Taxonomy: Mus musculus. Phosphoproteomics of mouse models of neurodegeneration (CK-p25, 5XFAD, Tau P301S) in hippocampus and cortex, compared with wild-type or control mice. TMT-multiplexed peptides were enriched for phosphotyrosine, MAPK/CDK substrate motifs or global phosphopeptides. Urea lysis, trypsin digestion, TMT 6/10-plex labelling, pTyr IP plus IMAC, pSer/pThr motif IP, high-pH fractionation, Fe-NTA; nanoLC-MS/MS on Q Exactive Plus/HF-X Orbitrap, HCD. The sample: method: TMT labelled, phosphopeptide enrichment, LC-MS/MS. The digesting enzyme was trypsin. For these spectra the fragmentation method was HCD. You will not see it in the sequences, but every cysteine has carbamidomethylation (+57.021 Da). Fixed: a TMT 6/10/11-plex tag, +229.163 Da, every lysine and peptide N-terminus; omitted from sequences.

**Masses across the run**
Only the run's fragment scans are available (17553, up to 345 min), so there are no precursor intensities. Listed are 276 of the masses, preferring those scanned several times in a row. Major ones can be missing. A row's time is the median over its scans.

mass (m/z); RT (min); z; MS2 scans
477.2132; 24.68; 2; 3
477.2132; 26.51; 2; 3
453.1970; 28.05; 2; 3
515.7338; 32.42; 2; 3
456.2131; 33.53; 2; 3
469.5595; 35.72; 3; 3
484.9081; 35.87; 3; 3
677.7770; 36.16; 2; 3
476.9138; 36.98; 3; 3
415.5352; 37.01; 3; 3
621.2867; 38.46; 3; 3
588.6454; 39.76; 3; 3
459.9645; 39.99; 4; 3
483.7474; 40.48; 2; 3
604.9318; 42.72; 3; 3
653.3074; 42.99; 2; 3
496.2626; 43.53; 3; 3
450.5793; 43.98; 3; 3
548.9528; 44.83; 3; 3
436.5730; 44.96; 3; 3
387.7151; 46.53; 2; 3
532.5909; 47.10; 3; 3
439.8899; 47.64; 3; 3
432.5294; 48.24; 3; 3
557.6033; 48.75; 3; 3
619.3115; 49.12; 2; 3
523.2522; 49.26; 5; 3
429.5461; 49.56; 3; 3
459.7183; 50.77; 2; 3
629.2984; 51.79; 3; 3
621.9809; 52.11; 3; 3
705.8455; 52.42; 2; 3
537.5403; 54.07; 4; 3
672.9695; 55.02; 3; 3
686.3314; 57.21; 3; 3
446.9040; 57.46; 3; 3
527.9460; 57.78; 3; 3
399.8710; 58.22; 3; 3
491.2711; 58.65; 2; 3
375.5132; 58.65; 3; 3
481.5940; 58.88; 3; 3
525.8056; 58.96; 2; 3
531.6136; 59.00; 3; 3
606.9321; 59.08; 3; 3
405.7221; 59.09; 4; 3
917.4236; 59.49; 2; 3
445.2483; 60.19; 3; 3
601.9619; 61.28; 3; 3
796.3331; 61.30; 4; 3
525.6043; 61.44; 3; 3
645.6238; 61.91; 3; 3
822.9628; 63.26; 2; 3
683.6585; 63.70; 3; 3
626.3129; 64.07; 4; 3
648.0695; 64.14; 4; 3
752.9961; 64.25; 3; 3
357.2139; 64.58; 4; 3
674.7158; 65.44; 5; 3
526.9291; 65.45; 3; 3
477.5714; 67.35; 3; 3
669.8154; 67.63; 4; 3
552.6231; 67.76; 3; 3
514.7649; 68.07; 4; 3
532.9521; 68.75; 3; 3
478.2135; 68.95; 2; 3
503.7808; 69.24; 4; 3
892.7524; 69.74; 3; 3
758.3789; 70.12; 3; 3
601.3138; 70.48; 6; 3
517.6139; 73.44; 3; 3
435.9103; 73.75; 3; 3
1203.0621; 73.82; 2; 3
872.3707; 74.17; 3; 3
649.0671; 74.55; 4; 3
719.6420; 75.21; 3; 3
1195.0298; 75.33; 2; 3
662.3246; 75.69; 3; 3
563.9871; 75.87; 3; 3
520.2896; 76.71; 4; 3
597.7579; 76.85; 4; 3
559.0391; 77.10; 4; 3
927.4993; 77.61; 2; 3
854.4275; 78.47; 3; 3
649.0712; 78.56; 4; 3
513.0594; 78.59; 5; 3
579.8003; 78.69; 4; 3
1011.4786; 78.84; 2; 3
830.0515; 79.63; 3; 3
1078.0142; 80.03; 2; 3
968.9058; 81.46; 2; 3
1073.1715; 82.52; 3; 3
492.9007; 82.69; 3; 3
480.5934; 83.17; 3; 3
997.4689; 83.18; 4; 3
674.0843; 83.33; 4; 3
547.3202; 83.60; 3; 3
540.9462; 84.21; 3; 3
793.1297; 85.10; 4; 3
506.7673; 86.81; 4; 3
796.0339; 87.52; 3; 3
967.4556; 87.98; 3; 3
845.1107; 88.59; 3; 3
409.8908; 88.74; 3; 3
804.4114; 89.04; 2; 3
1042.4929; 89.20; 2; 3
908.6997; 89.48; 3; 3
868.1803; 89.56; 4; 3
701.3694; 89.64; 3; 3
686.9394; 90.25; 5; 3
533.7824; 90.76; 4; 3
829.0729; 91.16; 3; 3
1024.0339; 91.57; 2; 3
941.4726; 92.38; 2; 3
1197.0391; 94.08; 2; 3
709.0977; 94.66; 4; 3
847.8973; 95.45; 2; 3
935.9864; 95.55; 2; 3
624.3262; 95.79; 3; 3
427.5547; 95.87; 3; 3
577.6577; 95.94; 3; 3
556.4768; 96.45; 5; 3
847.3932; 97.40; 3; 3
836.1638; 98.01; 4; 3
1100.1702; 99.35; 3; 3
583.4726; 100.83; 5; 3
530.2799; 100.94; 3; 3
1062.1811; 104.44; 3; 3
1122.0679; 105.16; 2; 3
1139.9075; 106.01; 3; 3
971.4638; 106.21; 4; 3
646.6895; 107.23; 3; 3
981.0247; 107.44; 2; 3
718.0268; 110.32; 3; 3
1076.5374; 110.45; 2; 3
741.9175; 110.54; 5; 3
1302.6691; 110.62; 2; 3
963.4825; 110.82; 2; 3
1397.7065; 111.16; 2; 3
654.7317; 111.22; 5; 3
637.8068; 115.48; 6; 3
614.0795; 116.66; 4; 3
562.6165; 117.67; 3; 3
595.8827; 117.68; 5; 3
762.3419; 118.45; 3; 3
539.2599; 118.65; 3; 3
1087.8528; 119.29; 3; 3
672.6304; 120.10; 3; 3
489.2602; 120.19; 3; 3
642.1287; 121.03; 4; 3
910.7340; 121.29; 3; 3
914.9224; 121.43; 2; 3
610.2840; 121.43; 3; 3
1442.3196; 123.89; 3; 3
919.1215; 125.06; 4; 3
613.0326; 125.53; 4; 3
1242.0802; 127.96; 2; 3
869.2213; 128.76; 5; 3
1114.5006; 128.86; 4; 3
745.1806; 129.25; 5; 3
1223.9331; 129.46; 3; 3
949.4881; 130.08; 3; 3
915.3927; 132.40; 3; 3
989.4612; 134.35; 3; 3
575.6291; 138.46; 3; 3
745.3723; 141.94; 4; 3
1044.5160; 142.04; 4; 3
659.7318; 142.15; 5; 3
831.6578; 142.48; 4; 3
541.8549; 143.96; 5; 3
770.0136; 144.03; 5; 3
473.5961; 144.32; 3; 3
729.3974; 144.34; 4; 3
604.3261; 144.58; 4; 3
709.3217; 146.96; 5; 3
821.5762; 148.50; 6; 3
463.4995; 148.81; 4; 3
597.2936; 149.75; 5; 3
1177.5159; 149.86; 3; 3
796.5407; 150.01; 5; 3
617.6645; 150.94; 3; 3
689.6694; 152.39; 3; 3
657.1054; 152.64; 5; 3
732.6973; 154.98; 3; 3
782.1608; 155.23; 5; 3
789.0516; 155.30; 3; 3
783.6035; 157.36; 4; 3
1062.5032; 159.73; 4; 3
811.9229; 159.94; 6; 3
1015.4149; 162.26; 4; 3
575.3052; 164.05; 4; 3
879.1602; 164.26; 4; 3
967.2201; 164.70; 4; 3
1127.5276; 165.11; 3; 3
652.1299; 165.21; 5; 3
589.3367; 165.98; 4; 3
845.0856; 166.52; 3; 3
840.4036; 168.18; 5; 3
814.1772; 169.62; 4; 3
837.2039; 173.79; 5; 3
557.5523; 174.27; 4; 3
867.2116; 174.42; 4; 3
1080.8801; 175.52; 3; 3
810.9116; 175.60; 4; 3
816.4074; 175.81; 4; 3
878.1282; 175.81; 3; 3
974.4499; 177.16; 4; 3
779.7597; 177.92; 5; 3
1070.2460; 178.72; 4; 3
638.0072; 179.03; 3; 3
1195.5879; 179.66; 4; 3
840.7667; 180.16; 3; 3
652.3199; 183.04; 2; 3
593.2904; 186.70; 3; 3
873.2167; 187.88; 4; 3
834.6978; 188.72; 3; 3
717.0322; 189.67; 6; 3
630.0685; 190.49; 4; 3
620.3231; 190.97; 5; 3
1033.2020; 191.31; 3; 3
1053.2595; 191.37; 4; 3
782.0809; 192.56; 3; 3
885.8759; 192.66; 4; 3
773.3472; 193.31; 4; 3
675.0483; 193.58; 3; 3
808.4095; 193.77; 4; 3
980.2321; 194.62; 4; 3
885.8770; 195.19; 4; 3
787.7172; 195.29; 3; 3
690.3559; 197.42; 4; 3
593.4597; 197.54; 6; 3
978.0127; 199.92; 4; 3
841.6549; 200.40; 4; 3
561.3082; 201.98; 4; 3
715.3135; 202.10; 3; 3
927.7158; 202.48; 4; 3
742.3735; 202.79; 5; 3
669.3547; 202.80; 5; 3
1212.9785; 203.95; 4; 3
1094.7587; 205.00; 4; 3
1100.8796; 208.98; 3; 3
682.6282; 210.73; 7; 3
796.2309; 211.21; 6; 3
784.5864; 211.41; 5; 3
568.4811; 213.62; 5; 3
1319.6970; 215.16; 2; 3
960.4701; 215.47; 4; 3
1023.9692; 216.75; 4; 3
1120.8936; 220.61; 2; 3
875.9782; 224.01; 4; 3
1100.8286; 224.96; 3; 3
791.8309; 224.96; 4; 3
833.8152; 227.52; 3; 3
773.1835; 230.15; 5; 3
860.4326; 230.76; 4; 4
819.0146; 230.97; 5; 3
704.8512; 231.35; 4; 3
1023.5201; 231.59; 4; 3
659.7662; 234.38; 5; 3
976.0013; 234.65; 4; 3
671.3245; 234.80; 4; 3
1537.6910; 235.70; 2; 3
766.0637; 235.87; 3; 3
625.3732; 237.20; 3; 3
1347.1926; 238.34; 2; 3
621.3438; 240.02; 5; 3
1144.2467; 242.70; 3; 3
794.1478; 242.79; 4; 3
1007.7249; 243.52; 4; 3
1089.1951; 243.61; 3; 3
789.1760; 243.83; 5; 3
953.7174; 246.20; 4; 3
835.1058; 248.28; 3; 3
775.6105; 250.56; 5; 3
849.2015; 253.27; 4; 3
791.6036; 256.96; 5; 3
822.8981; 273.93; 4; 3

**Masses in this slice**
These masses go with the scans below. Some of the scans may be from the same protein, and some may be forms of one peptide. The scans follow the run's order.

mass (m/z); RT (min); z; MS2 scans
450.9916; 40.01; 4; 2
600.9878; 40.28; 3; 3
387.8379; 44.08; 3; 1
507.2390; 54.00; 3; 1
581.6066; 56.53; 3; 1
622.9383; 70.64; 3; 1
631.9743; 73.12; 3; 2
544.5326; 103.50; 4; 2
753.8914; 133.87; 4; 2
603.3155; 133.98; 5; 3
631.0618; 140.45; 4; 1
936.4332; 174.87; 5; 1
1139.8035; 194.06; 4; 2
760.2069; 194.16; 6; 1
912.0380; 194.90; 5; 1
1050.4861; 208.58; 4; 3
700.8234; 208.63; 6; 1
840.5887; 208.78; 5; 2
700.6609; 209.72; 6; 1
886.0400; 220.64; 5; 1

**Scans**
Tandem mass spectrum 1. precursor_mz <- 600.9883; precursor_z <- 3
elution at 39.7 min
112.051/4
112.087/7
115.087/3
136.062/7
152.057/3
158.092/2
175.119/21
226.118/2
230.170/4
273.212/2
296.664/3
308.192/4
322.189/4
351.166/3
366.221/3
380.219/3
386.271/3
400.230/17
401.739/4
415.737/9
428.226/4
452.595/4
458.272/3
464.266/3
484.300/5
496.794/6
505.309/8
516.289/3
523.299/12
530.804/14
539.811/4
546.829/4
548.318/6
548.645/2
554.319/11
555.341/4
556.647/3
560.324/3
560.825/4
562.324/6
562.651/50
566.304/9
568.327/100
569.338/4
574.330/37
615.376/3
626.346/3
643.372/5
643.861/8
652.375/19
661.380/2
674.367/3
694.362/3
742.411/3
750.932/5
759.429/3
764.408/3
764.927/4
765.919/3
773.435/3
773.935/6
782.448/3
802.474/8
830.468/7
Candidates:
1) RQEPLRQPS(ph)PQR, 0.99
From: Neuroligin-3 (Nlgn3, Q8BYM5)
Fragment ions: 112.087 (immonium R-NH3) | 158.092 (y1-NH3) | 175.119 (y1) | 226.118 (int. QP) | 230.170 (intact tag) | 322.189 (b3++) | 386.271 (b1) | 400.230 (y3) | 496.794 (b6-NH3++) | 505.309 (b6++) | 530.804 (y9-H3PO4++) | 560.825 (b7-NH3++) | 566.304 (y5-H3PO4) | 568.327 (parent-H3PO4+++) | 569.338 (b7++) | 615.376 (a3) | 626.346 (b3-NH3) | 643.372 (b3) | 652.375 (b9-H3PO4++) | 694.362 (y6-H3PO4) | 764.927 (b11-H3PO4++)

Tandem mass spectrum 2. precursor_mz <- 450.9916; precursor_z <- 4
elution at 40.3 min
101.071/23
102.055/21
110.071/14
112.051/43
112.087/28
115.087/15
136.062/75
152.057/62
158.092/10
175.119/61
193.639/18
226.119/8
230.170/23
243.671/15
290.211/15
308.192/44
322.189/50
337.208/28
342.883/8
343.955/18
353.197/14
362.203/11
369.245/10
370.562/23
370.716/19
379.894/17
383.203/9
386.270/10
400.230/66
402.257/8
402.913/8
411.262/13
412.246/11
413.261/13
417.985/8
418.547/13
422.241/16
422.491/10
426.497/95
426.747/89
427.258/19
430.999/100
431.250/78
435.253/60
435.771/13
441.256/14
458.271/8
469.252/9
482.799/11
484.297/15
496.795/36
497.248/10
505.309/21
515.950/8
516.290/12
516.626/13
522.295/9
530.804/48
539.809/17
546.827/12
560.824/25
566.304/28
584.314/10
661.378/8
The same neutral mass as scan 1, in a different charge state. Recurring here: scan 1's b1, b3++, b6++, y1 and y3.
Candidates:
1) RQEPLRQPS(ph)PQR, 0.99
From: Neuroligin-3 (Nlgn3, Q8BYM5)
Fragment ions: 101.071 (immonium Q) | 102.055 (immonium E) | 112.087 (immonium R-NH3) | 158.092 (y1-NH3) | 175.119 (y1) | 193.639 (b1++) | 230.170 (intact tag) | 322.189 (b3++) | 337.208 (b6+++) | 362.203 (b4-NH3++) | 370.716 (b4++) | 379.894 (b7+++) | 383.203 (y3-NH3) | 386.270 (b1) | 400.230 (y3) | 412.246 (b8+++) | 426.497 (parent-H3PO4++++) | 426.747 (parent-H3PO4++++ isotope) | 427.258 (b5++) | 469.252 (y4-H3PO4) | 496.795 (b6-NH3++) | 505.309 (b6++) | 530.804 (y9-H3PO4++) | 560.824 (b7-NH3++) | 566.304 (y5-H3PO4)

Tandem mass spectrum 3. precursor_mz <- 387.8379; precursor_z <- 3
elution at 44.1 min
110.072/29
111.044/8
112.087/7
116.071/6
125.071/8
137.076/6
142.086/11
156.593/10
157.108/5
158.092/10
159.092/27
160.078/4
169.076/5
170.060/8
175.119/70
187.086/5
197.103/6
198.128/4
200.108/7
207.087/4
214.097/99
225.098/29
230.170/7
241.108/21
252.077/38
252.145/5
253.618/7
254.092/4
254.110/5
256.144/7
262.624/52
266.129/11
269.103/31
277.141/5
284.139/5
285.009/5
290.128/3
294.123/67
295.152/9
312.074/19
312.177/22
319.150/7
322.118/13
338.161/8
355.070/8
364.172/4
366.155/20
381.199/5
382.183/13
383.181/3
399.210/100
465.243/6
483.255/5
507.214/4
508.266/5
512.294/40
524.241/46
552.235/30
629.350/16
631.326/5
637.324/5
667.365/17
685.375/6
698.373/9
Candidates: not identified

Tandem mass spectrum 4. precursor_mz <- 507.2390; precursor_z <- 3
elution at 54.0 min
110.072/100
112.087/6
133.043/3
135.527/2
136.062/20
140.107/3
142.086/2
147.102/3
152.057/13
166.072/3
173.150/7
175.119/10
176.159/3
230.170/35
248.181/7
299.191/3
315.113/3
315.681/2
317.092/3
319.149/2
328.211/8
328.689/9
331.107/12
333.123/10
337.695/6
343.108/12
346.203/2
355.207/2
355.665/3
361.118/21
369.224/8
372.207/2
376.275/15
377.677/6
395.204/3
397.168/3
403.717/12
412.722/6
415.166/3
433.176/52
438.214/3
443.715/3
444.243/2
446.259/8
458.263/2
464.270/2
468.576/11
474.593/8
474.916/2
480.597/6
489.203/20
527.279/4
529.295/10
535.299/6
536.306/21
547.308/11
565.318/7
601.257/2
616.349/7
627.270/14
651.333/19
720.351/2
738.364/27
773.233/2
Candidates:
1) S(ph)FTHSDCK, 0.95
From: Glutamate receptor ionotropic, NMDA 2B (Grin2b, Q01097)
Fragment ions: 110.072 (immonium H) | 133.043 (immonium C(cam)) | 230.170 (intact tag) | 376.275 (y1) | 397.168 (b1) | 438.214 (y5++) | 443.715 (b6-H3PO4++) | 446.259 (b2-H3PO4) | 536.306 (y2) | 547.308 (b3-H3PO4) | 627.270 (b3-H2O) | 651.333 (y3) | 720.351 (y4-H2O) | 738.364 (y4)

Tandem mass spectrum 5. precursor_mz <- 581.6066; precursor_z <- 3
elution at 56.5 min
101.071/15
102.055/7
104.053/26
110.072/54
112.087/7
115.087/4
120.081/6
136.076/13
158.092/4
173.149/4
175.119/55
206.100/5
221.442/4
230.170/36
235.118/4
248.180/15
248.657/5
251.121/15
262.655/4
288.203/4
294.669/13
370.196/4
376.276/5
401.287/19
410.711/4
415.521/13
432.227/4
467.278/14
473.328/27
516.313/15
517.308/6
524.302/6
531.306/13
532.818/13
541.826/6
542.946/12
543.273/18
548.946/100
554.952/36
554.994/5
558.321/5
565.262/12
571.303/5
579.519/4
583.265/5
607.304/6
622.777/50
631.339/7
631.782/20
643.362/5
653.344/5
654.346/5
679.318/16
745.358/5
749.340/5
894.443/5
Candidates:
1) SDRYS(ph)GHDDLIR, 0.99
From: Glutamate receptor ionotropic, NMDA 2B (Grin2b, Q01097)
Fragment ions: 110.072 (immonium H) | 112.087 (immonium R-NH3) | 136.076 (immonium Y) | 158.092 (y1-NH3) | 175.119 (y1) | 230.170 (intact tag) | 288.203 (y2) | 294.669 (b3++) | 401.287 (y3) | 410.711 (b5-H3PO4++) | 432.227 (b2) | 516.313 (y4) | 548.946 (parent-H3PO4+++) | 565.262 (b8-H3PO4++) | 571.303 (b3-NH3) | 607.304 (y10-H3PO4++) | 622.777 (b9-H3PO4++) | 631.339 (y5) | 679.318 (b10-H3PO4++) | 894.443 (y8-H3PO4)

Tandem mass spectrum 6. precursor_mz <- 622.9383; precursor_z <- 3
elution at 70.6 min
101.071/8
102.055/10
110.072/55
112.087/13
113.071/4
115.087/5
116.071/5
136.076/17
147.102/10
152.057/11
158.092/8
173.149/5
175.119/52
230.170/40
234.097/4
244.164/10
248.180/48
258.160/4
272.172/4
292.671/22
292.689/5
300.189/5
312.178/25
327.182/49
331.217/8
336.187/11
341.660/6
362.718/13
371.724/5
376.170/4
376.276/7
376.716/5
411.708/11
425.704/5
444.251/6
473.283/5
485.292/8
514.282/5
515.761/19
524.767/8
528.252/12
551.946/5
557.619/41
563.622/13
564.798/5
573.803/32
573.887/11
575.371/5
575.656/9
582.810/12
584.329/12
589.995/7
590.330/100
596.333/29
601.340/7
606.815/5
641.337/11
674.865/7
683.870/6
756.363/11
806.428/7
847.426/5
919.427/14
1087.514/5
Candidates:
1) RES(ph)S(ph)VYDISEHR, 0.99
From: Glutamate receptor ionotropic, NMDA 2B (Grin2b, Q01097)
Fragment ions: 102.055 (immonium E) | 110.072 (immonium H) | 112.087 (immonium R-NH3) | 136.076 (immonium Y) | 158.092 (y1-NH3) | 175.119 (y1) | 230.170 (intact tag) | 258.160 (b2++) | 292.671 (b3-H3PO4++) | 312.178 (y2) | 341.660 (b3++) | 376.170 (b4-H3PO4++) | 425.704 (b5-H3PO4++) | 528.252 (y4) | 641.337 (y5) | 756.363 (y6) | 919.427 (y7) | 1087.514 (y9-H3PO4)

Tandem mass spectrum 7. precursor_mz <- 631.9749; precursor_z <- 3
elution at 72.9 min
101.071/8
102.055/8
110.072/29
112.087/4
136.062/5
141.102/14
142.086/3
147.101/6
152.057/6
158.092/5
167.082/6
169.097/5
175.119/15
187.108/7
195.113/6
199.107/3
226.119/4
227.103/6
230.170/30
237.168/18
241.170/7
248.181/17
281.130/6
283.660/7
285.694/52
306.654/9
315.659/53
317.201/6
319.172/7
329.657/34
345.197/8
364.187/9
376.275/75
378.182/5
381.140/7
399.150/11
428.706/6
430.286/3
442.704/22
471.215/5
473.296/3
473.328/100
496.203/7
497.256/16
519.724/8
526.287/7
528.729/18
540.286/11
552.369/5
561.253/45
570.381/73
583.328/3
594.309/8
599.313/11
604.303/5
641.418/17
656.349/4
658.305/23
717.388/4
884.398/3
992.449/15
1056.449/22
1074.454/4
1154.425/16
Candidates:
1) DM(ox)S(ph)PPEGDVAPPK, 0.99
From: Capping protein inhibiting regulator of actin like (Cracdl, E9Q3M9)
Fragment ions: 102.055 (immonium E) | 141.102 (int. AP-CO) | 169.097 (int. AP) | 195.113 (int. PP) | 199.107 (int. PE-CO) | 227.103 (int. PE) | 230.170 (intact tag) | 237.168 (y2++) | 285.694 (y3++) | 317.201 (a1) | 345.197 (b1) | 376.275 (y1) | 399.150 (int. PEGD) | 473.328 (y2) | 496.203 (int. PPEGD) | 552.369 (y3-H2O) | 561.253 (b3-H3PO4) | 570.381 (y3) | 599.313 (parent-H3PO4+++) | 641.418 (y4) | 658.305 (b4-H3PO4) | 884.398 (b6-H3PO4) | 1056.449 (b8-H3PO4) | 1154.425 (b8)

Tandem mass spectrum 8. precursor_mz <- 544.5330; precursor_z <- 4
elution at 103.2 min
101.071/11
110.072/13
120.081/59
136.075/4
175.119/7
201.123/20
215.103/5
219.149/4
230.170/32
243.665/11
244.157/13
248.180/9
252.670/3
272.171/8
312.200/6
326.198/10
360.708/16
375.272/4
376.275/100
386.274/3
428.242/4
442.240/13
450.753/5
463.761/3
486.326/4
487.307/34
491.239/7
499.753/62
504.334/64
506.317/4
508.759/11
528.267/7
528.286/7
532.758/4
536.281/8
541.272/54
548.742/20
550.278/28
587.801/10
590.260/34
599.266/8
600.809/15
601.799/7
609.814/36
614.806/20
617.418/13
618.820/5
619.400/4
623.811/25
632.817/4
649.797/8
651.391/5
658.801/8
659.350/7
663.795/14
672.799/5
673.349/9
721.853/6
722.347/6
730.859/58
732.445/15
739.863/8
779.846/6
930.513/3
Candidates:
1) RQHS(ph)YDTFVDLQK, 0.99
From: Glutamate receptor ionotropic, NMDA 2B (Grin2b, Q01097)
Fragment ions: 101.071 (immonium Q) | 110.072 (immonium H) | 120.081 (immonium F) | 136.075 (immonium Y) | 215.103 (int. VD) | 230.170 (intact tag) | 244.157 (y2-NH3++) | 252.670 (y2++) | 326.198 (b3++) | 360.708 (b4-H3PO4++) | 376.275 (y1) | 386.274 (b1) | 442.240 (b5-H3PO4++) | 486.326 (y2-H2O) | 487.307 (y2-NH3) | 499.753 (b6-H3PO4++) | 504.334 (y2) | 548.742 (b6++) | 550.278 (b7-H3PO4++) | 590.260 (b7-H2O++) | 599.266 (b7++) | 617.418 (y3) | 623.811 (b8-H3PO4++) | 651.391 (b3) | 663.795 (b8-H2O++) | 672.799 (b8++) | 673.349 (b9-H3PO4++) | 730.859 (b10-H3PO4++) | 732.445 (y4) | 779.846 (b10++)

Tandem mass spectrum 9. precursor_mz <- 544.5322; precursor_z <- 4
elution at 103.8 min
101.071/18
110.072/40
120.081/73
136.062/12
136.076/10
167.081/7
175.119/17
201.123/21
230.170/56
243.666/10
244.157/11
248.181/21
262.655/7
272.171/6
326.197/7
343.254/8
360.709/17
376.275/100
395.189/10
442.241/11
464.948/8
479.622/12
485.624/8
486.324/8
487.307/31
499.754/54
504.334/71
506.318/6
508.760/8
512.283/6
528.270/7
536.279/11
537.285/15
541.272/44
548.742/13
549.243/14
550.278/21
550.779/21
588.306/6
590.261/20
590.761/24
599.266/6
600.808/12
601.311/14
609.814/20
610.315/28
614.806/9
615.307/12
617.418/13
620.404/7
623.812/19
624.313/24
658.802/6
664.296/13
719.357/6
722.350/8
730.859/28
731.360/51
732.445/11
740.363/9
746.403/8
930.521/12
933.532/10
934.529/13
Same precursor as scan 8. Recurring here: that scan's b3++, b6++, b7++, y1, y2, y3 and y4.
Candidates:
1) RQHS(ph)YDTFVDLQK, 0.99
From: Glutamate receptor ionotropic, NMDA 2B (Grin2b, Q01097)
Fragment ions: 101.071 (immonium Q) | 110.072 (immonium H) | 120.081 (immonium F) | 136.076 (immonium Y) | 230.170 (intact tag) | 244.157 (y2-NH3++) | 326.197 (b3++) | 360.709 (b4-H3PO4++) | 376.275 (y1) | 442.241 (b5-H3PO4++) | 486.324 (y2-H2O) | 487.307 (y2-NH3) | 499.754 (b6-H3PO4++) | 504.334 (y2) | 548.742 (b6++) | 549.243 (b6++ isotope) | 550.278 (b7-H3PO4++) | 550.779 (b7-H3PO4++ isotope) | 590.261 (b7-H2O++) | 590.761 (b7-H2O++ isotope) | 599.266 (b7++) | 617.418 (y3) | 623.812 (b8-H3PO4++) | 624.313 (b8-H3PO4++ isotope) | 730.859 (b10-H3PO4++) | 732.445 (y4)

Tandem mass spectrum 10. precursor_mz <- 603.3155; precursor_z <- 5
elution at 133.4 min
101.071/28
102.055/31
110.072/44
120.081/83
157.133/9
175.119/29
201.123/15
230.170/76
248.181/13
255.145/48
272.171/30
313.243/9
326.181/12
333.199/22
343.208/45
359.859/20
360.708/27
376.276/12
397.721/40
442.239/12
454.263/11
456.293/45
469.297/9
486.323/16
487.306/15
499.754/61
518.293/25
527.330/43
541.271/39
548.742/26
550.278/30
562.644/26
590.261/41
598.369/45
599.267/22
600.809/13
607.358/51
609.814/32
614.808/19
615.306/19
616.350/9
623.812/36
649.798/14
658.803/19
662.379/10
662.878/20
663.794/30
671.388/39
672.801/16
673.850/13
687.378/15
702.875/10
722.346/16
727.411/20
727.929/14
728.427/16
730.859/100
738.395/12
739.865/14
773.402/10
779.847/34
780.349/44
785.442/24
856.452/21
Relative to scan 8, the neutral mass is about 837.44 Da heavier. Shared peaks include that scan's b6++, b7++, b8++ and b10++. Moved by the same mass, divided by the ion's charge: that scan's y2++ to 671.388 (y10++ here).
Candidates:
1) RQHS(ph)YDTFVDLQKEEAALAPR, 0.99
From: Glutamate receptor ionotropic, NMDA 2B (Grin2b, Q01097)
Fragment ions: 101.071 (immonium Q) | 102.055 (immonium E) | 110.072 (immonium H) | 120.081 (immonium F) | 175.119 (y1) | 230.170 (intact tag) | 255.145 (y2-NH3) | 272.171 (y2) | 326.181 (y3-NH3) | 343.208 (y3) | 360.708 (b4-H3PO4++) | 442.239 (b5-H3PO4++) | 456.293 (y4) | 469.297 (int. KE-H2O) | 486.323 (int. QK) | 487.306 (int. KE) | 499.754 (b6-H3PO4++) | 527.330 (y5) | 548.742 (b6++) | 550.278 (b7-H3PO4++) | 590.261 (b7-H2O++) | 598.369 (y6) | 599.267 (b7++) | 607.358 (y9++) | 616.350 (int. KEE) | 623.812 (b8-H3PO4++) | 662.379 (y10-H2O++) | 662.878 (y10-NH3++) | 663.794 (b8-H2O++) | 671.388 (y10++) | 672.801 (b8++) | 727.411 (y7) | 727.929 (y11++) | 728.427 (y11++ isotope) | 730.859 (b10-H3PO4++) | 779.847 (b10++) | 780.349 (b10++ isotope) | 785.442 (y12++) | 856.452 (y8)

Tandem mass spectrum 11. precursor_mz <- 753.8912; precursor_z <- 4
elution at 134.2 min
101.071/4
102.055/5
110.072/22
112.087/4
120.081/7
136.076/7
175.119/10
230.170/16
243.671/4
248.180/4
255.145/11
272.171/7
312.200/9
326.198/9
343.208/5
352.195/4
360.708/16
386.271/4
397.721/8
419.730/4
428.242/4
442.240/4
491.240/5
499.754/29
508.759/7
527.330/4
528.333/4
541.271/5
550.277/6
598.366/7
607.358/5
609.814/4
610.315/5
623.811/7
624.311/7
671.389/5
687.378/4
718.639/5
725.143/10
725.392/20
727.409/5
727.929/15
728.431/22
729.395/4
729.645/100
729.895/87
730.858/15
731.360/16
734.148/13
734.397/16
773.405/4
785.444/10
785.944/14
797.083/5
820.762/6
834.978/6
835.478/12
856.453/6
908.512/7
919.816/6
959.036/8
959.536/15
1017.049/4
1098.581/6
Same neutral mass as scan 10, in a different charge state. Recurring here: scan 10's y5, y6, y7, y8, y9++, y10++, y11++ and y12++.
Candidates:
1) RQHS(ph)YDTFVDLQKEEAALAPR, 0.99
From: Glutamate receptor ionotropic, NMDA 2B (Grin2b, Q01097)
Fragment ions: 101.071 (immonium Q) | 102.055 (immonium E) | 110.072 (immonium H) | 112.087 (immonium R-NH3) | 120.081 (immonium F) | 136.076 (immonium Y) | 175.119 (y1) | 230.170 (intact tag) | 255.145 (y2-NH3) | 272.171 (y2) | 326.198 (b3++) | 343.208 (y3) | 360.708 (b4-H3PO4++) | 386.271 (b1) | 442.240 (b5-H3PO4++) | 499.754 (b6-H3PO4++) | 527.330 (y5) | 550.277 (b7-H3PO4++) | 598.366 (y6) | 607.358 (y9++) | 623.811 (b8-H3PO4++) | 624.311 (b8-H3PO4++ isotope) | 671.389 (y10++) | 727.409 (y7) | 727.929 (y11++) | 728.431 (y11++ isotope) | 729.395 (parent-H3PO4++++) | 730.858 (b10-H3PO4++) | 731.360 (b10-H3PO4++ isotope) | 785.444 (y12++) | 785.944 (y12++ isotope) | 834.978 (y13++) | 856.453 (y8) | 908.512 (y14++) | 959.036 (y15++) | 959.536 (y15++ isotope)

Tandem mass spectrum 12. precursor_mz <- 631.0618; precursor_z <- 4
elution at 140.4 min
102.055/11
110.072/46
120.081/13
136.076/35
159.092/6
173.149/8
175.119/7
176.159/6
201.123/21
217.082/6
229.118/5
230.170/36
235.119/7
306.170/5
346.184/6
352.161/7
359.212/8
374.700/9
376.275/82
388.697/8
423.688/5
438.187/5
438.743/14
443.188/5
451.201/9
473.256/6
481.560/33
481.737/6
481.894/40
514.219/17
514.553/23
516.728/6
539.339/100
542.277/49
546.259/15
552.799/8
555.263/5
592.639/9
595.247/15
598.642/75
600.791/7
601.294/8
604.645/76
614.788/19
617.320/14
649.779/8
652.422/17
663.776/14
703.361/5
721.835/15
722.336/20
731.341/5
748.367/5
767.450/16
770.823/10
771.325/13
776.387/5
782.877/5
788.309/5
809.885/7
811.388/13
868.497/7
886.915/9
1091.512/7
Candidates:
1) ENS(ph)PHWEHVDLTDIYK, 0.99
From: Glutamate receptor ionotropic, NMDA 2B (Grin2b, Q01097)
Fragment ions: 102.055 (immonium E) | 110.072 (immonium H) | 136.076 (immonium Y) | 159.092 (immonium W) | 201.123 (int. DL-CO) | 217.082 (int. TD) | 229.118 (int. DL) | 230.170 (intact tag) | 235.119 (int. PH) | 352.161 (int. HVD) | 359.212 (b1) | 376.275 (y1) | 388.697 (b5-H3PO4++) | 473.256 (b2) | 481.737 (b6-H3PO4++) | 514.219 (b10+++) | 514.553 (b10+++ isotope) | 539.339 (y2) | 542.277 (b3-H3PO4) | 546.259 (b7-H3PO4++) | 595.247 (b7++) | 614.788 (b8-H3PO4++) | 652.422 (y3) | 663.776 (b8++) | 721.835 (b10-H3PO4++) | 722.336 (b10-H3PO4++ isotope) | 767.450 (y4) | 770.823 (b10++) | 771.325 (b10++ isotope) | 776.387 (b5-H3PO4) | 868.497 (y5) | 1091.512 (b7-H3PO4)

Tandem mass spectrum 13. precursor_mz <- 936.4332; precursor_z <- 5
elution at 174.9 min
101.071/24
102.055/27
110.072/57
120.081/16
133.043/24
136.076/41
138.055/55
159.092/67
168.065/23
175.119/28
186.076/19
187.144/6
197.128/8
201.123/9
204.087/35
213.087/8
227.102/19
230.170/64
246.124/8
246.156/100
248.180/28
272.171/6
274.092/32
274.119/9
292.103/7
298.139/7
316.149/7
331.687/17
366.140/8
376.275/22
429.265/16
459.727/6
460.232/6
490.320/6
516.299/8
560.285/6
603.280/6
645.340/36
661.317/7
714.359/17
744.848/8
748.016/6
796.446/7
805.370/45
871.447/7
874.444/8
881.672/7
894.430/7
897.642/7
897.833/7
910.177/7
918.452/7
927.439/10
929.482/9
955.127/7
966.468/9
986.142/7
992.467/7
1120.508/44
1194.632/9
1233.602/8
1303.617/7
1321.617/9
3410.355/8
Candidates:
1) AQSECLSDLSWTLDEEDY(ph)EEKPLLHVSM(ox)EETPDAR picked at isotope +1, 0.50
2) AQSECLSDLSWTLDEEDYEEKPLLHVSM(ox)EET(ph)PDAR picked at isotope +1, 0.20
3) AQSECLSDLSWTLDEEDYEEKPLLHVS(ph)M(ox)EETPDAR picked at isotope +1, 0.05
4) AQSECLSDLS(ph)WTLDEEDYEEKPLLHVSM(ox)EETPDAR picked at isotope +1, 0.05
From: Capping protein inhibiting regulator of actin like (Cracdl, E9Q3M9)
Fragment ions for the first candidate: 101.071 (immonium Q) | 102.055 (immonium E) | 110.072 (immonium H) | 133.043 (immonium C(cam)) | 136.076 (immonium Y) | 159.092 (immonium W) | 175.119 (y1) | 201.123 (int. LS) | 213.087 (int. PD) | 230.170 (intact tag) | 246.124 (int. SW-CO) | 246.156 (y2) | 274.119 (int. SW) | 298.139 (int. LSD-H2O) | 316.149 (int. LSD) | 429.265 (b2) | 516.299 (b3) | 645.340 (b4) | 805.370 (b5) | 918.452 (b6) | 1120.508 (b8) | 1233.602 (b9)

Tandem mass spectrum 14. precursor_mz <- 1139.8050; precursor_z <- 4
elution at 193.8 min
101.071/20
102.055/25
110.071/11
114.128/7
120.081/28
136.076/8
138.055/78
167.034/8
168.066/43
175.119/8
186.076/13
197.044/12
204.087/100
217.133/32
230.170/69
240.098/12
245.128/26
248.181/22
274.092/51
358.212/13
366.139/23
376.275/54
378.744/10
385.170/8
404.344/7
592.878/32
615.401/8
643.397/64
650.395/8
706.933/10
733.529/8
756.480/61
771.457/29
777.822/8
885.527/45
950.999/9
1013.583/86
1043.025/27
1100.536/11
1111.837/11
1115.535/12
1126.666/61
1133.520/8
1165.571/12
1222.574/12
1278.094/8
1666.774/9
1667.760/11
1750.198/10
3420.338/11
Candidates:
1) LGGSVLEQIPFLQNCEDEDS(ph)DEDDELDSVQHKK, 0.99
From: Striatin-4 (Strn4, P58404)
Fragment ions: 101.071 (immonium Q) | 102.055 (immonium E) | 110.071 (immonium H) | 120.081 (immonium F) | 217.133 (int. PF-CO) | 230.170 (intact tag) | 245.128 (int. PF) | 358.212 (int. IPF) | 376.275 (y1) | 592.878 (y6++) | 615.401 (a5) | 643.397 (b5) | 650.395 (y7++) | 706.933 (y8++) | 733.529 (y2) | 756.480 (b6) | 771.457 (y9++) | 885.527 (b7) | 950.999 (y12++) | 1013.583 (b8) | 1043.025 (y14-H3PO4++) | 1100.536 (y15-H3PO4++) | 1126.666 (b9) | 1222.574 (y17-H3PO4++) | 1666.774 (y24-H3PO4++)

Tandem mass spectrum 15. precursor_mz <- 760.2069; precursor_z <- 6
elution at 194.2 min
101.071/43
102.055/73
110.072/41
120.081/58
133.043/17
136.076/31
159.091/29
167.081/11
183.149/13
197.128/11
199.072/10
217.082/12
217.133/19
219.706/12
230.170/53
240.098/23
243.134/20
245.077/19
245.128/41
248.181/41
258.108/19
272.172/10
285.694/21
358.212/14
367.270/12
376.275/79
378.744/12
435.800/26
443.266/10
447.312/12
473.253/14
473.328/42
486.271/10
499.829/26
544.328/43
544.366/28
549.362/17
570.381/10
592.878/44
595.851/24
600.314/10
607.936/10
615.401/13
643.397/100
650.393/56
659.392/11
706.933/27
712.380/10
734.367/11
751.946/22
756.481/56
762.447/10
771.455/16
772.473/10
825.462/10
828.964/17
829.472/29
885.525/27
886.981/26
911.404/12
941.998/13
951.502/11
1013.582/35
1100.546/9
The same neutral mass as scan 14, at another charge and at about the same time. Recurring here: that scan's b6, b7, b8, y1, y6++, y7++, y8++ and y9++.
Candidates:
1) LGGSVLEQIPFLQNCEDEDS(ph)DEDDELDSVQHKK, 0.98
From: Striatin-4 (Strn4, P58404)
Fragment ions: 101.071 (immonium Q) | 102.055 (immonium E) | 110.072 (immonium H) | 120.081 (immonium F) | 133.043 (immonium C(cam)) | 217.082 (int. ED-CO) | 217.133 (int. PF-CO) | 230.170 (intact tag) | 240.098 (int. EQ-H2O) | 243.134 (int. LE) | 245.077 (int. ED) | 245.128 (int. PF) | 258.108 (int. EQ) | 358.212 (int. IPF) | 367.270 (y2++) | 376.275 (y1) | 435.800 (y3++) | 486.271 (int. QIPF) | 499.829 (y4++) | 544.328 (b4) | 549.362 (y5++) | 592.878 (y6++) | 600.314 (int. PFLQN) | 615.401 (a5) | 643.397 (b5) | 650.393 (y7++) | 706.933 (y8++) | 756.481 (b6) | 762.447 (y9-H2O++) | 771.455 (y9++) | 828.964 (y10++) | 829.472 (y10++ isotope) | 885.525 (b7) | 941.998 (y12-H2O++) | 1013.582 (b8) | 1100.546 (y15-H3PO4++)

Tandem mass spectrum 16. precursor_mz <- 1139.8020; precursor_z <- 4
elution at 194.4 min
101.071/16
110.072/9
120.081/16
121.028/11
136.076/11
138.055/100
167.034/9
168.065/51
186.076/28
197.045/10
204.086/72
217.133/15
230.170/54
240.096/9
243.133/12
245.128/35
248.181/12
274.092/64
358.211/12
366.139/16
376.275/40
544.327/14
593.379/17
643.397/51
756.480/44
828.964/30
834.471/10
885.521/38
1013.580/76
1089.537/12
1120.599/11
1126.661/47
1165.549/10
The same precursor as scan 14. Recurring here: scan 14's b5, b6, b7, b8, b9 and y1.
Candidates:
1) LGGSVLEQIPFLQNCEDEDS(ph)DEDDELDSVQHKK, 0.75
2) LGGSVLEQIPFLQNCEDEDSDEDDELDS(ph)VQHKK, 0.10
From: Striatin-4 (Strn4, P58404)
Fragment ions for the first candidate: 101.071 (immonium Q) | 110.072 (immonium H) | 120.081 (immonium F) | 230.170 (intact tag) | 358.211 (int. IPF) | 376.275 (y1) | 544.327 (b4) | 643.397 (b5) | 756.480 (b6) | 828.964 (y10++) | 885.521 (b7) | 1013.580 (b8) | 1126.661 (b9)

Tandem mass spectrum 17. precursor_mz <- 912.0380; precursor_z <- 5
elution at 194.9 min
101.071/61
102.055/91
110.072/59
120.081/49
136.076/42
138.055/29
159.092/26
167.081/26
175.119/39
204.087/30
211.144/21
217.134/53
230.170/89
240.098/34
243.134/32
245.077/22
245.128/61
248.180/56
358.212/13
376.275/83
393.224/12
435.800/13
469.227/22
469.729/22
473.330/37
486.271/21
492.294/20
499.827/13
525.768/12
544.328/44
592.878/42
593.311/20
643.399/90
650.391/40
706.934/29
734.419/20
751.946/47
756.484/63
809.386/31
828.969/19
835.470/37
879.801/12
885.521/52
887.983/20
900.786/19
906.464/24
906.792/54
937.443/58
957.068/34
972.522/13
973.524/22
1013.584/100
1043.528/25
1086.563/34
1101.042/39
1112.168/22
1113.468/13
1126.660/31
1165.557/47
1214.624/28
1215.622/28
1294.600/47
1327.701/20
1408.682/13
The same neutral mass as scan 14, at another charge. The peaks in common include that scan's b6, b7, b8, b9, y1, y6++, y7++ and y8++.
Candidates:
1) LGGSVLEQIPFLQNCEDEDS(ph)DEDDELDSVQHKK, 0.90
From: Striatin-4 (Strn4, P58404)
Fragment ions: 101.071 (immonium Q) | 102.055 (immonium E) | 110.072 (immonium H) | 120.081 (immonium F) | 230.170 (intact tag) | 358.212 (int. IPF) | 376.275 (y1) | 435.800 (y3++) | 486.271 (int. QIPF) | 499.827 (y4++) | 544.328 (b4) | 592.878 (y6++) | 643.399 (b5) | 650.391 (y7++) | 706.934 (y8++) | 756.484 (b6) | 828.969 (y10++) | 885.521 (b7) | 1013.584 (b8) | 1126.660 (b9)

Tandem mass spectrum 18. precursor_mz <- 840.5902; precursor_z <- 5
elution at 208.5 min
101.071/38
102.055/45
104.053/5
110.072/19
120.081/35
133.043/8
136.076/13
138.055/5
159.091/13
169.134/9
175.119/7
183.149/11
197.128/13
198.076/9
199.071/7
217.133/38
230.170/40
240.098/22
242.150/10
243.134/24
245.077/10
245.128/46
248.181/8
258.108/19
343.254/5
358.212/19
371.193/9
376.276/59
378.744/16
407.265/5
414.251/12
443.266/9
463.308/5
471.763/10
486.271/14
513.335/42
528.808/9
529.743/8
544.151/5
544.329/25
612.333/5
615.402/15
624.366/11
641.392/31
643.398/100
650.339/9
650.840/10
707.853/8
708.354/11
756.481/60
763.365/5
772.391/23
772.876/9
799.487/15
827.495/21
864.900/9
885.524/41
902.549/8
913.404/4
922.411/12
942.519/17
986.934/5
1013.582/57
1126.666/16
Relative to scan 17, the neutral mass is about 357.24 Da lighter. Shared peaks include scan 17's b4, b5, b6, b7, b8, b9 and y1. Moved by the same mass, divided by the ion's charge: scan 17's y6++ to 414.251 (y5++ here), y7++ to 471.763 (y6++ here), y10++ to 650.339 (y9++ here).
Candidates:
1) LGGSVLEQIPFLQNCEDEDS(ph)DEDDELDSVQHK, 0.90
From: Striatin-4 (Strn4, P58404)
Fragment ions: 101.071 (immonium Q) | 102.055 (immonium E) | 110.072 (immonium H) | 120.081 (immonium F) | 133.043 (immonium C(cam)) | 217.133 (int. PF-CO) | 230.170 (intact tag) | 240.098 (int. EQ-H2O) | 242.150 (int. QI) | 243.134 (int. LE) | 245.077 (int. ED) | 245.128 (int. PF) | 258.108 (int. EQ) | 343.254 (b1) | 358.212 (int. IPF) | 371.193 (int. LEQ) | 376.276 (y1) | 414.251 (y5++) | 471.763 (y6++) | 486.271 (int. QIPF) | 513.335 (y2) | 544.329 (b4) | 615.402 (a5) | 624.366 (y3-NH3) | 641.392 (y3) | 643.398 (b5) | 650.339 (y9++) | 650.840 (y9++ isotope) | 707.853 (y10++) | 708.354 (y10++ isotope) | 756.481 (b6) | 763.365 (y11-H2O++) | 827.495 (y5) | 885.524 (b7) | 942.519 (y6) | 1013.582 (b8) | 1126.666 (b9)

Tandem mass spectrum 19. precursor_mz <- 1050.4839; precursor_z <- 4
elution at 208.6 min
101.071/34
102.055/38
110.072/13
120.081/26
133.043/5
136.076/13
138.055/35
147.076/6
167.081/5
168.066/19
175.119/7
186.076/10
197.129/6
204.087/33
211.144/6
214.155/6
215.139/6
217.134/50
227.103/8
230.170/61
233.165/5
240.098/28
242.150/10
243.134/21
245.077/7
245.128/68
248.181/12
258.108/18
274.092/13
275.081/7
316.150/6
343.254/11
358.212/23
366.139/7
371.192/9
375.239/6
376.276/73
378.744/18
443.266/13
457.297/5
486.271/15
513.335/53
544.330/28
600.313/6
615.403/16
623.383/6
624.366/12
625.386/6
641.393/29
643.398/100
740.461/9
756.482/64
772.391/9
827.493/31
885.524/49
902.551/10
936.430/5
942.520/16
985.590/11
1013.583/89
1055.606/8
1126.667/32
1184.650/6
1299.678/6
Same neutral mass as scan 18, at another charge and at about the same time. Recurring here: scan 18's b7, b8, b9, y1, y2, y3, y5 and y6.
Candidates:
1) LGGSVLEQIPFLQNCEDEDS(ph)DEDDELDSVQHK, 0.99
From: Striatin-4 (Strn4, P58404)
Fragment ions: 101.071 (immonium Q) | 102.055 (immonium E) | 110.072 (immonium H) | 120.081 (immonium F) | 133.043 (immonium C(cam)) | 211.144 (int. IP) | 214.155 (int. QI-CO) | 215.139 (int. LE-CO) | 217.134 (int. PF-CO) | 230.170 (intact tag) | 240.098 (int. EQ-H2O) | 242.150 (int. QI) | 243.134 (int. LE) | 245.077 (int. ED) | 245.128 (int. PF) | 258.108 (int. EQ) | 275.081 (int. NC) | 316.150 (int. LDS) | 343.254 (b1) | 358.212 (int. IPF) | 371.192 (int. LEQ) | 376.276 (y1) | 457.297 (b3) | 486.271 (int. QIPF) | 513.335 (y2) | 544.330 (b4) | 600.313 (int. PFLQN) | 615.403 (a5) | 623.383 (y3-H2O) | 624.366 (y3-NH3) | 625.386 (b5-H2O) | 641.393 (y3) | 643.398 (b5) | 740.461 (y4) | 756.482 (b6) | 827.493 (y5) | 885.524 (b7) | 942.520 (y6) | 985.590 (a8) | 1013.583 (b8) | 1055.606 (y7) | 1126.667 (b9) | 1184.650 (y8) | 1299.678 (y9)

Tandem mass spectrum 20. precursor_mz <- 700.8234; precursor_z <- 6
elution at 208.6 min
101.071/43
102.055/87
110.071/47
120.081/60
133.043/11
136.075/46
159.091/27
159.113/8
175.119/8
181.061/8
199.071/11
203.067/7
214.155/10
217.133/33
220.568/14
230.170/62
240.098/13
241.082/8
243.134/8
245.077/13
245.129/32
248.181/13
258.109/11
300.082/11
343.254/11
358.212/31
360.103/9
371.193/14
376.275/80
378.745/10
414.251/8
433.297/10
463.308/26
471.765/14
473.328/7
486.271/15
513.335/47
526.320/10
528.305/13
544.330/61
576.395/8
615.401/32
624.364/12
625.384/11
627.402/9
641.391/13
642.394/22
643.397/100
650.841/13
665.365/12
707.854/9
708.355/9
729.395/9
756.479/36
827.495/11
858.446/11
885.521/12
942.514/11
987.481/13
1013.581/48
Candidates:
1) LGGSVLEQIPFLQN(deam)CEDEDS(ph)DEDDELDSVQHK, 0.45
2) LGGSVLEQIPFLQNCEDEDS(ph)DEDDELDSVQHK picked at isotope +1, 0.35
3) LGGSVLEQIPFLQ(deam)NCEDEDS(ph)DEDDELDSVQHK, 0.10
From: Striatin-4 (Strn4, P58404)
Fragment ions for the first candidate: 101.071 (immonium Q) | 102.055 (immonium E) | 110.071 (immonium H) | 120.081 (immonium F) | 133.043 (immonium C(cam)) | 203.067 (int. DS) | 217.133 (int. PF-CO) | 230.170 (intact tag) | 240.098 (int. EQ-H2O) | 243.134 (int. LE) | 245.077 (int. ED) | 245.129 (int. PF) | 258.109 (int. EQ) | 343.254 (b1) | 358.212 (int. IPF) | 360.103 (int. DED) | 371.193 (int. LEQ) | 376.275 (y1) | 414.251 (y5++) | 471.765 (y6++) | 486.271 (int. QIPF) | 513.335 (y2) | 526.320 (b4-H2O) | 528.305 (y7++) | 544.330 (b4) | 615.401 (a5) | 624.364 (y3-NH3) | 625.384 (b5-H2O) | 641.391 (y3) | 643.397 (b5) | 707.854 (y10++) | 708.355 (y10++ isotope) | 756.479 (b6) | 827.495 (y5) | 885.521 (b7) | 942.514 (y6) | 1013.581 (b8)

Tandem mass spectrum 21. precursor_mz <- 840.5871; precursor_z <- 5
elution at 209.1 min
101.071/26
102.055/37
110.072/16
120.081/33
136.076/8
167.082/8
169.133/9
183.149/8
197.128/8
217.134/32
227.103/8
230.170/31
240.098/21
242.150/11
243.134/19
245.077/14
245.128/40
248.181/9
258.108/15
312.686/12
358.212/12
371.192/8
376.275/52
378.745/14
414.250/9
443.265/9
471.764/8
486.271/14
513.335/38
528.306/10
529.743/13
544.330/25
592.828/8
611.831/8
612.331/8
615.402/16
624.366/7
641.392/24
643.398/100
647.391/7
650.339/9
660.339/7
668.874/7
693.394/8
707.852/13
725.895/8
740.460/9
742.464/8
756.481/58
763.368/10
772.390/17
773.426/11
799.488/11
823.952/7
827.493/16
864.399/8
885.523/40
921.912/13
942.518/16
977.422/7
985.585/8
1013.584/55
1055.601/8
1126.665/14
Same neutral mass as scan 19, at another charge and at about the same time. The peaks in common include scan 19's b9, y1, y2, y3, y4, y5, y6 and y7.
Candidates:
1) LGGSVLEQIPFLQNCEDEDS(ph)DEDDELDSVQHK, 0.99
From: Striatin-4 (Strn4, P58404)
Fragment ions: 101.071 (immonium Q) | 102.055 (immonium E) | 110.072 (immonium H) | 120.081 (immonium F) | 217.134 (int. PF-CO) | 230.170 (intact tag) | 240.098 (int. EQ-H2O) | 242.150 (int. QI) | 243.134 (int. LE) | 245.077 (int. ED) | 245.128 (int. PF) | 258.108 (int. EQ) | 312.686 (y3-NH3++) | 358.212 (int. IPF) | 371.192 (int. LEQ) | 376.275 (y1) | 414.250 (y5++) | 471.764 (y6++) | 486.271 (int. QIPF) | 513.335 (y2) | 528.306 (y7++) | 544.330 (b4) | 592.828 (y8++) | 615.402 (a5) | 624.366 (y3-NH3) | 641.392 (y3) | 643.398 (b5) | 650.339 (y9++) | 707.852 (y10++) | 740.460 (y4) | 756.481 (b6) | 763.368 (y11-H2O++) | 827.493 (y5) | 864.399 (y13-H3PO4++) | 885.523 (b7) | 921.912 (y14-H3PO4++) | 942.518 (y6) | 985.585 (a8) | 1013.584 (b8) | 1055.601 (y7) | 1126.665 (b9)

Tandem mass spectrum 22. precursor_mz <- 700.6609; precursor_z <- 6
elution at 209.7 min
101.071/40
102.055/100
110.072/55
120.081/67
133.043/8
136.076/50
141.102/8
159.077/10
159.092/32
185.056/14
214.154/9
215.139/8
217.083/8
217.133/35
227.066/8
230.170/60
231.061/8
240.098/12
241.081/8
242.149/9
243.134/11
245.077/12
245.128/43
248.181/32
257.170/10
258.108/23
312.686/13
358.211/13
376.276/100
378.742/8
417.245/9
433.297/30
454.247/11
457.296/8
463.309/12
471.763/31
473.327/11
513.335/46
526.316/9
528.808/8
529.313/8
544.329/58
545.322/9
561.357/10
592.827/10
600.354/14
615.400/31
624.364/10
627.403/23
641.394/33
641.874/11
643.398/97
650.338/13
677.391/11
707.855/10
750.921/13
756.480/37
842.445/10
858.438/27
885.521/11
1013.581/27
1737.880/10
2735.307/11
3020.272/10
Same neutral mass as scan 18, in a different charge state. Shared peaks include scan 18's b7, b8, y1, y2, y3, y6++, y9++ and y10++.
Candidates:
1) LGGSVLEQIPFLQNCEDEDS(ph)DEDDELDSVQHK, 0.90
From: Striatin-4 (Strn4, P58404)
Fragment ions: 101.071 (immonium Q) | 102.055 (immonium E) | 110.072 (immonium H) | 120.081 (immonium F) | 133.043 (immonium C(cam)) | 214.154 (int. QI-CO) | 215.139 (int. LE-CO) | 217.083 (int. ED-CO) | 217.133 (int. PF-CO) | 227.066 (int. ED-H2O) | 230.170 (intact tag) | 231.061 (int. DD) | 240.098 (int. EQ-H2O) | 242.149 (int. QI) | 243.134 (int. LE) | 245.077 (int. ED) | 245.128 (int. PF) | 257.170 (y2++) | 258.108 (int. EQ) | 312.686 (y3-NH3++) | 358.211 (int. IPF) | 376.276 (y1) | 457.296 (b3) | 471.763 (y6++) | 513.335 (y2) | 526.316 (b4-H2O) | 544.329 (b4) | 592.827 (y8++) | 615.400 (a5) | 624.364 (y3-NH3) | 641.394 (y3) | 643.398 (b5) | 650.338 (y9++) | 707.855 (y10++) | 756.480 (b6) | 885.521 (b7) | 1013.581 (b8)

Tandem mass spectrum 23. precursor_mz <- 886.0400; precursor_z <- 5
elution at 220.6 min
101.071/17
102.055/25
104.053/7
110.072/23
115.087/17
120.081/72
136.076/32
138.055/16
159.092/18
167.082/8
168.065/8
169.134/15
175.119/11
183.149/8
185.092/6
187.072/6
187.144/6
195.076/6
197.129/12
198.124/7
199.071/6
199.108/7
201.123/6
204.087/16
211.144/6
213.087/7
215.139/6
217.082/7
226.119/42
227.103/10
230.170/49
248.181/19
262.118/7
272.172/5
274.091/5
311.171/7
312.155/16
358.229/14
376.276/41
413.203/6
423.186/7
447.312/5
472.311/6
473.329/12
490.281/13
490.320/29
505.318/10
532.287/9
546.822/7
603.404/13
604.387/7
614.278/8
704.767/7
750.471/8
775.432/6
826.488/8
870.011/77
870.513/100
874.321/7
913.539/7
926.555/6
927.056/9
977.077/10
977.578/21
Candidates:
1) QS(ph)SM(ox)DSEGNFNPQPVDTSNITIPEKLEYFINK, 0.40
2) QSS(ph)M(ox)DSEGNFNPQPVDTSNITIPEKLEYFINK, 0.30
3) QSSM(ox)DS(ph)EGNFNPQPVDTSNITIPEKLEYFINK, 0.15
From: Ryanodine receptor 2 (Ryr2, E9Q401)
Fragment ions for the first candidate: 101.071 (immonium Q) | 102.055 (immonium E) | 104.053 (immonium M) | 120.081 (immonium F) | 136.076 (immonium Y) | 230.170 (intact tag) | 312.155 (int. PVD) | 358.229 (b1) | 376.276 (y1) | 413.203 (int. PVDT) | 472.311 (y2-H2O) | 490.320 (y2) | 603.404 (y3) | 614.278 (int. PVDTSN) | 750.471 (y4) | 826.488 (int. PEKLE) | 870.011 (y10++) | 870.513 (y10++ isotope) | 874.321 (b5) | 913.539 (y5) | 926.555 (y11++) | 927.056 (y11++ isotope) | 977.077 (y12++) | 977.578 (y12++ isotope)

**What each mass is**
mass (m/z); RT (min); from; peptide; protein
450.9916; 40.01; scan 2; RQEPLRQPS(ph)PQR; Nlgn3
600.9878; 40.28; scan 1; RQEPLRQPS(ph)PQR; Nlgn3
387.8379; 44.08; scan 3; unknown; -
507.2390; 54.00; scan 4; S(ph)FTHSDCK; Grin2b
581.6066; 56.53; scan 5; SDRYS(ph)GHDDLIR; Grin2b
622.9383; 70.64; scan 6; RES(ph)S(ph)VYDISEHR; Grin2b
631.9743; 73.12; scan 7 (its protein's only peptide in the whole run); DM(ox)S(ph)PPEGDVAPPK; Cracdl (rests on one peptide)
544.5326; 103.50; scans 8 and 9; RQHS(ph)YDTFVDLQK; Grin2b
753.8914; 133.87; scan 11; RQHS(ph)YDTFVDLQKEEAALAPR; Grin2b
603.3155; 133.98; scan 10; RQHS(ph)YDTFVDLQKEEAALAPR; Grin2b
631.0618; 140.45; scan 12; ENS(ph)PHWEHVDLTDIYK; Grin2b
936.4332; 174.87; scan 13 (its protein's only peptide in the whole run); AQSECLSDLSWTLDEEDY(ph)EEKPLLHVSM(ox)EETPDAR picked at isotope +1 (site uncertain); Cracdl (rests on one peptide)
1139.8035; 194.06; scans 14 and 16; LGGSVLEQIPFLQNCEDEDS(ph)DEDDELDSVQHKK; Strn4
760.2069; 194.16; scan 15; LGGSVLEQIPFLQNCEDEDS(ph)DEDDELDSVQHKK; Strn4
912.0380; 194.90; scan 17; LGGSVLEQIPFLQNCEDEDS(ph)DEDDELDSVQHKK; Strn4
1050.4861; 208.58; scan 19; LGGSVLEQIPFLQNCEDEDS(ph)DEDDELDSVQHK; Strn4
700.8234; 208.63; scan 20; LGGSVLEQIPFLQN(deam)CEDEDS(ph)DEDDELDSVQHK (uncertain); Strn4
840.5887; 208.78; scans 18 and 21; LGGSVLEQIPFLQNCEDEDS(ph)DEDDELDSVQHK; Strn4
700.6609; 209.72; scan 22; LGGSVLEQIPFLQNCEDEDS(ph)DEDDELDSVQHK; Strn4
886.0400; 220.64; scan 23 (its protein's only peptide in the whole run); QS(ph)SM(ox)DSEGNFNPQPVDTSNITIPEKLEYFINK (site uncertain); Ryr2 (rests on one peptide)

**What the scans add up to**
- Scans 4, 5, 6, 8, 9, 10, 11 and 12: 6 peptides of Glutamate receptor ionotropic, NMDA 2B (Grin2b, Q01097). These scans cover residues 927-938, 940-947, 1046-1057, 1141-1156 and 1300-1320 of its 1482 residues.
- Scans 7 and 13: 2 peptides of Capping protein inhibiting regulator of actin like (Cracdl, E9Q3M9). These scans cover residues 251-285 and 505-517 of its 1175 residues.
- Scans 14, 15, 16, 17, 18, 19, 20, 21 and 22: 2 peptides of Striatin-4 (Strn4, P58404). These scans cover residues 257-289 of its 760 residues.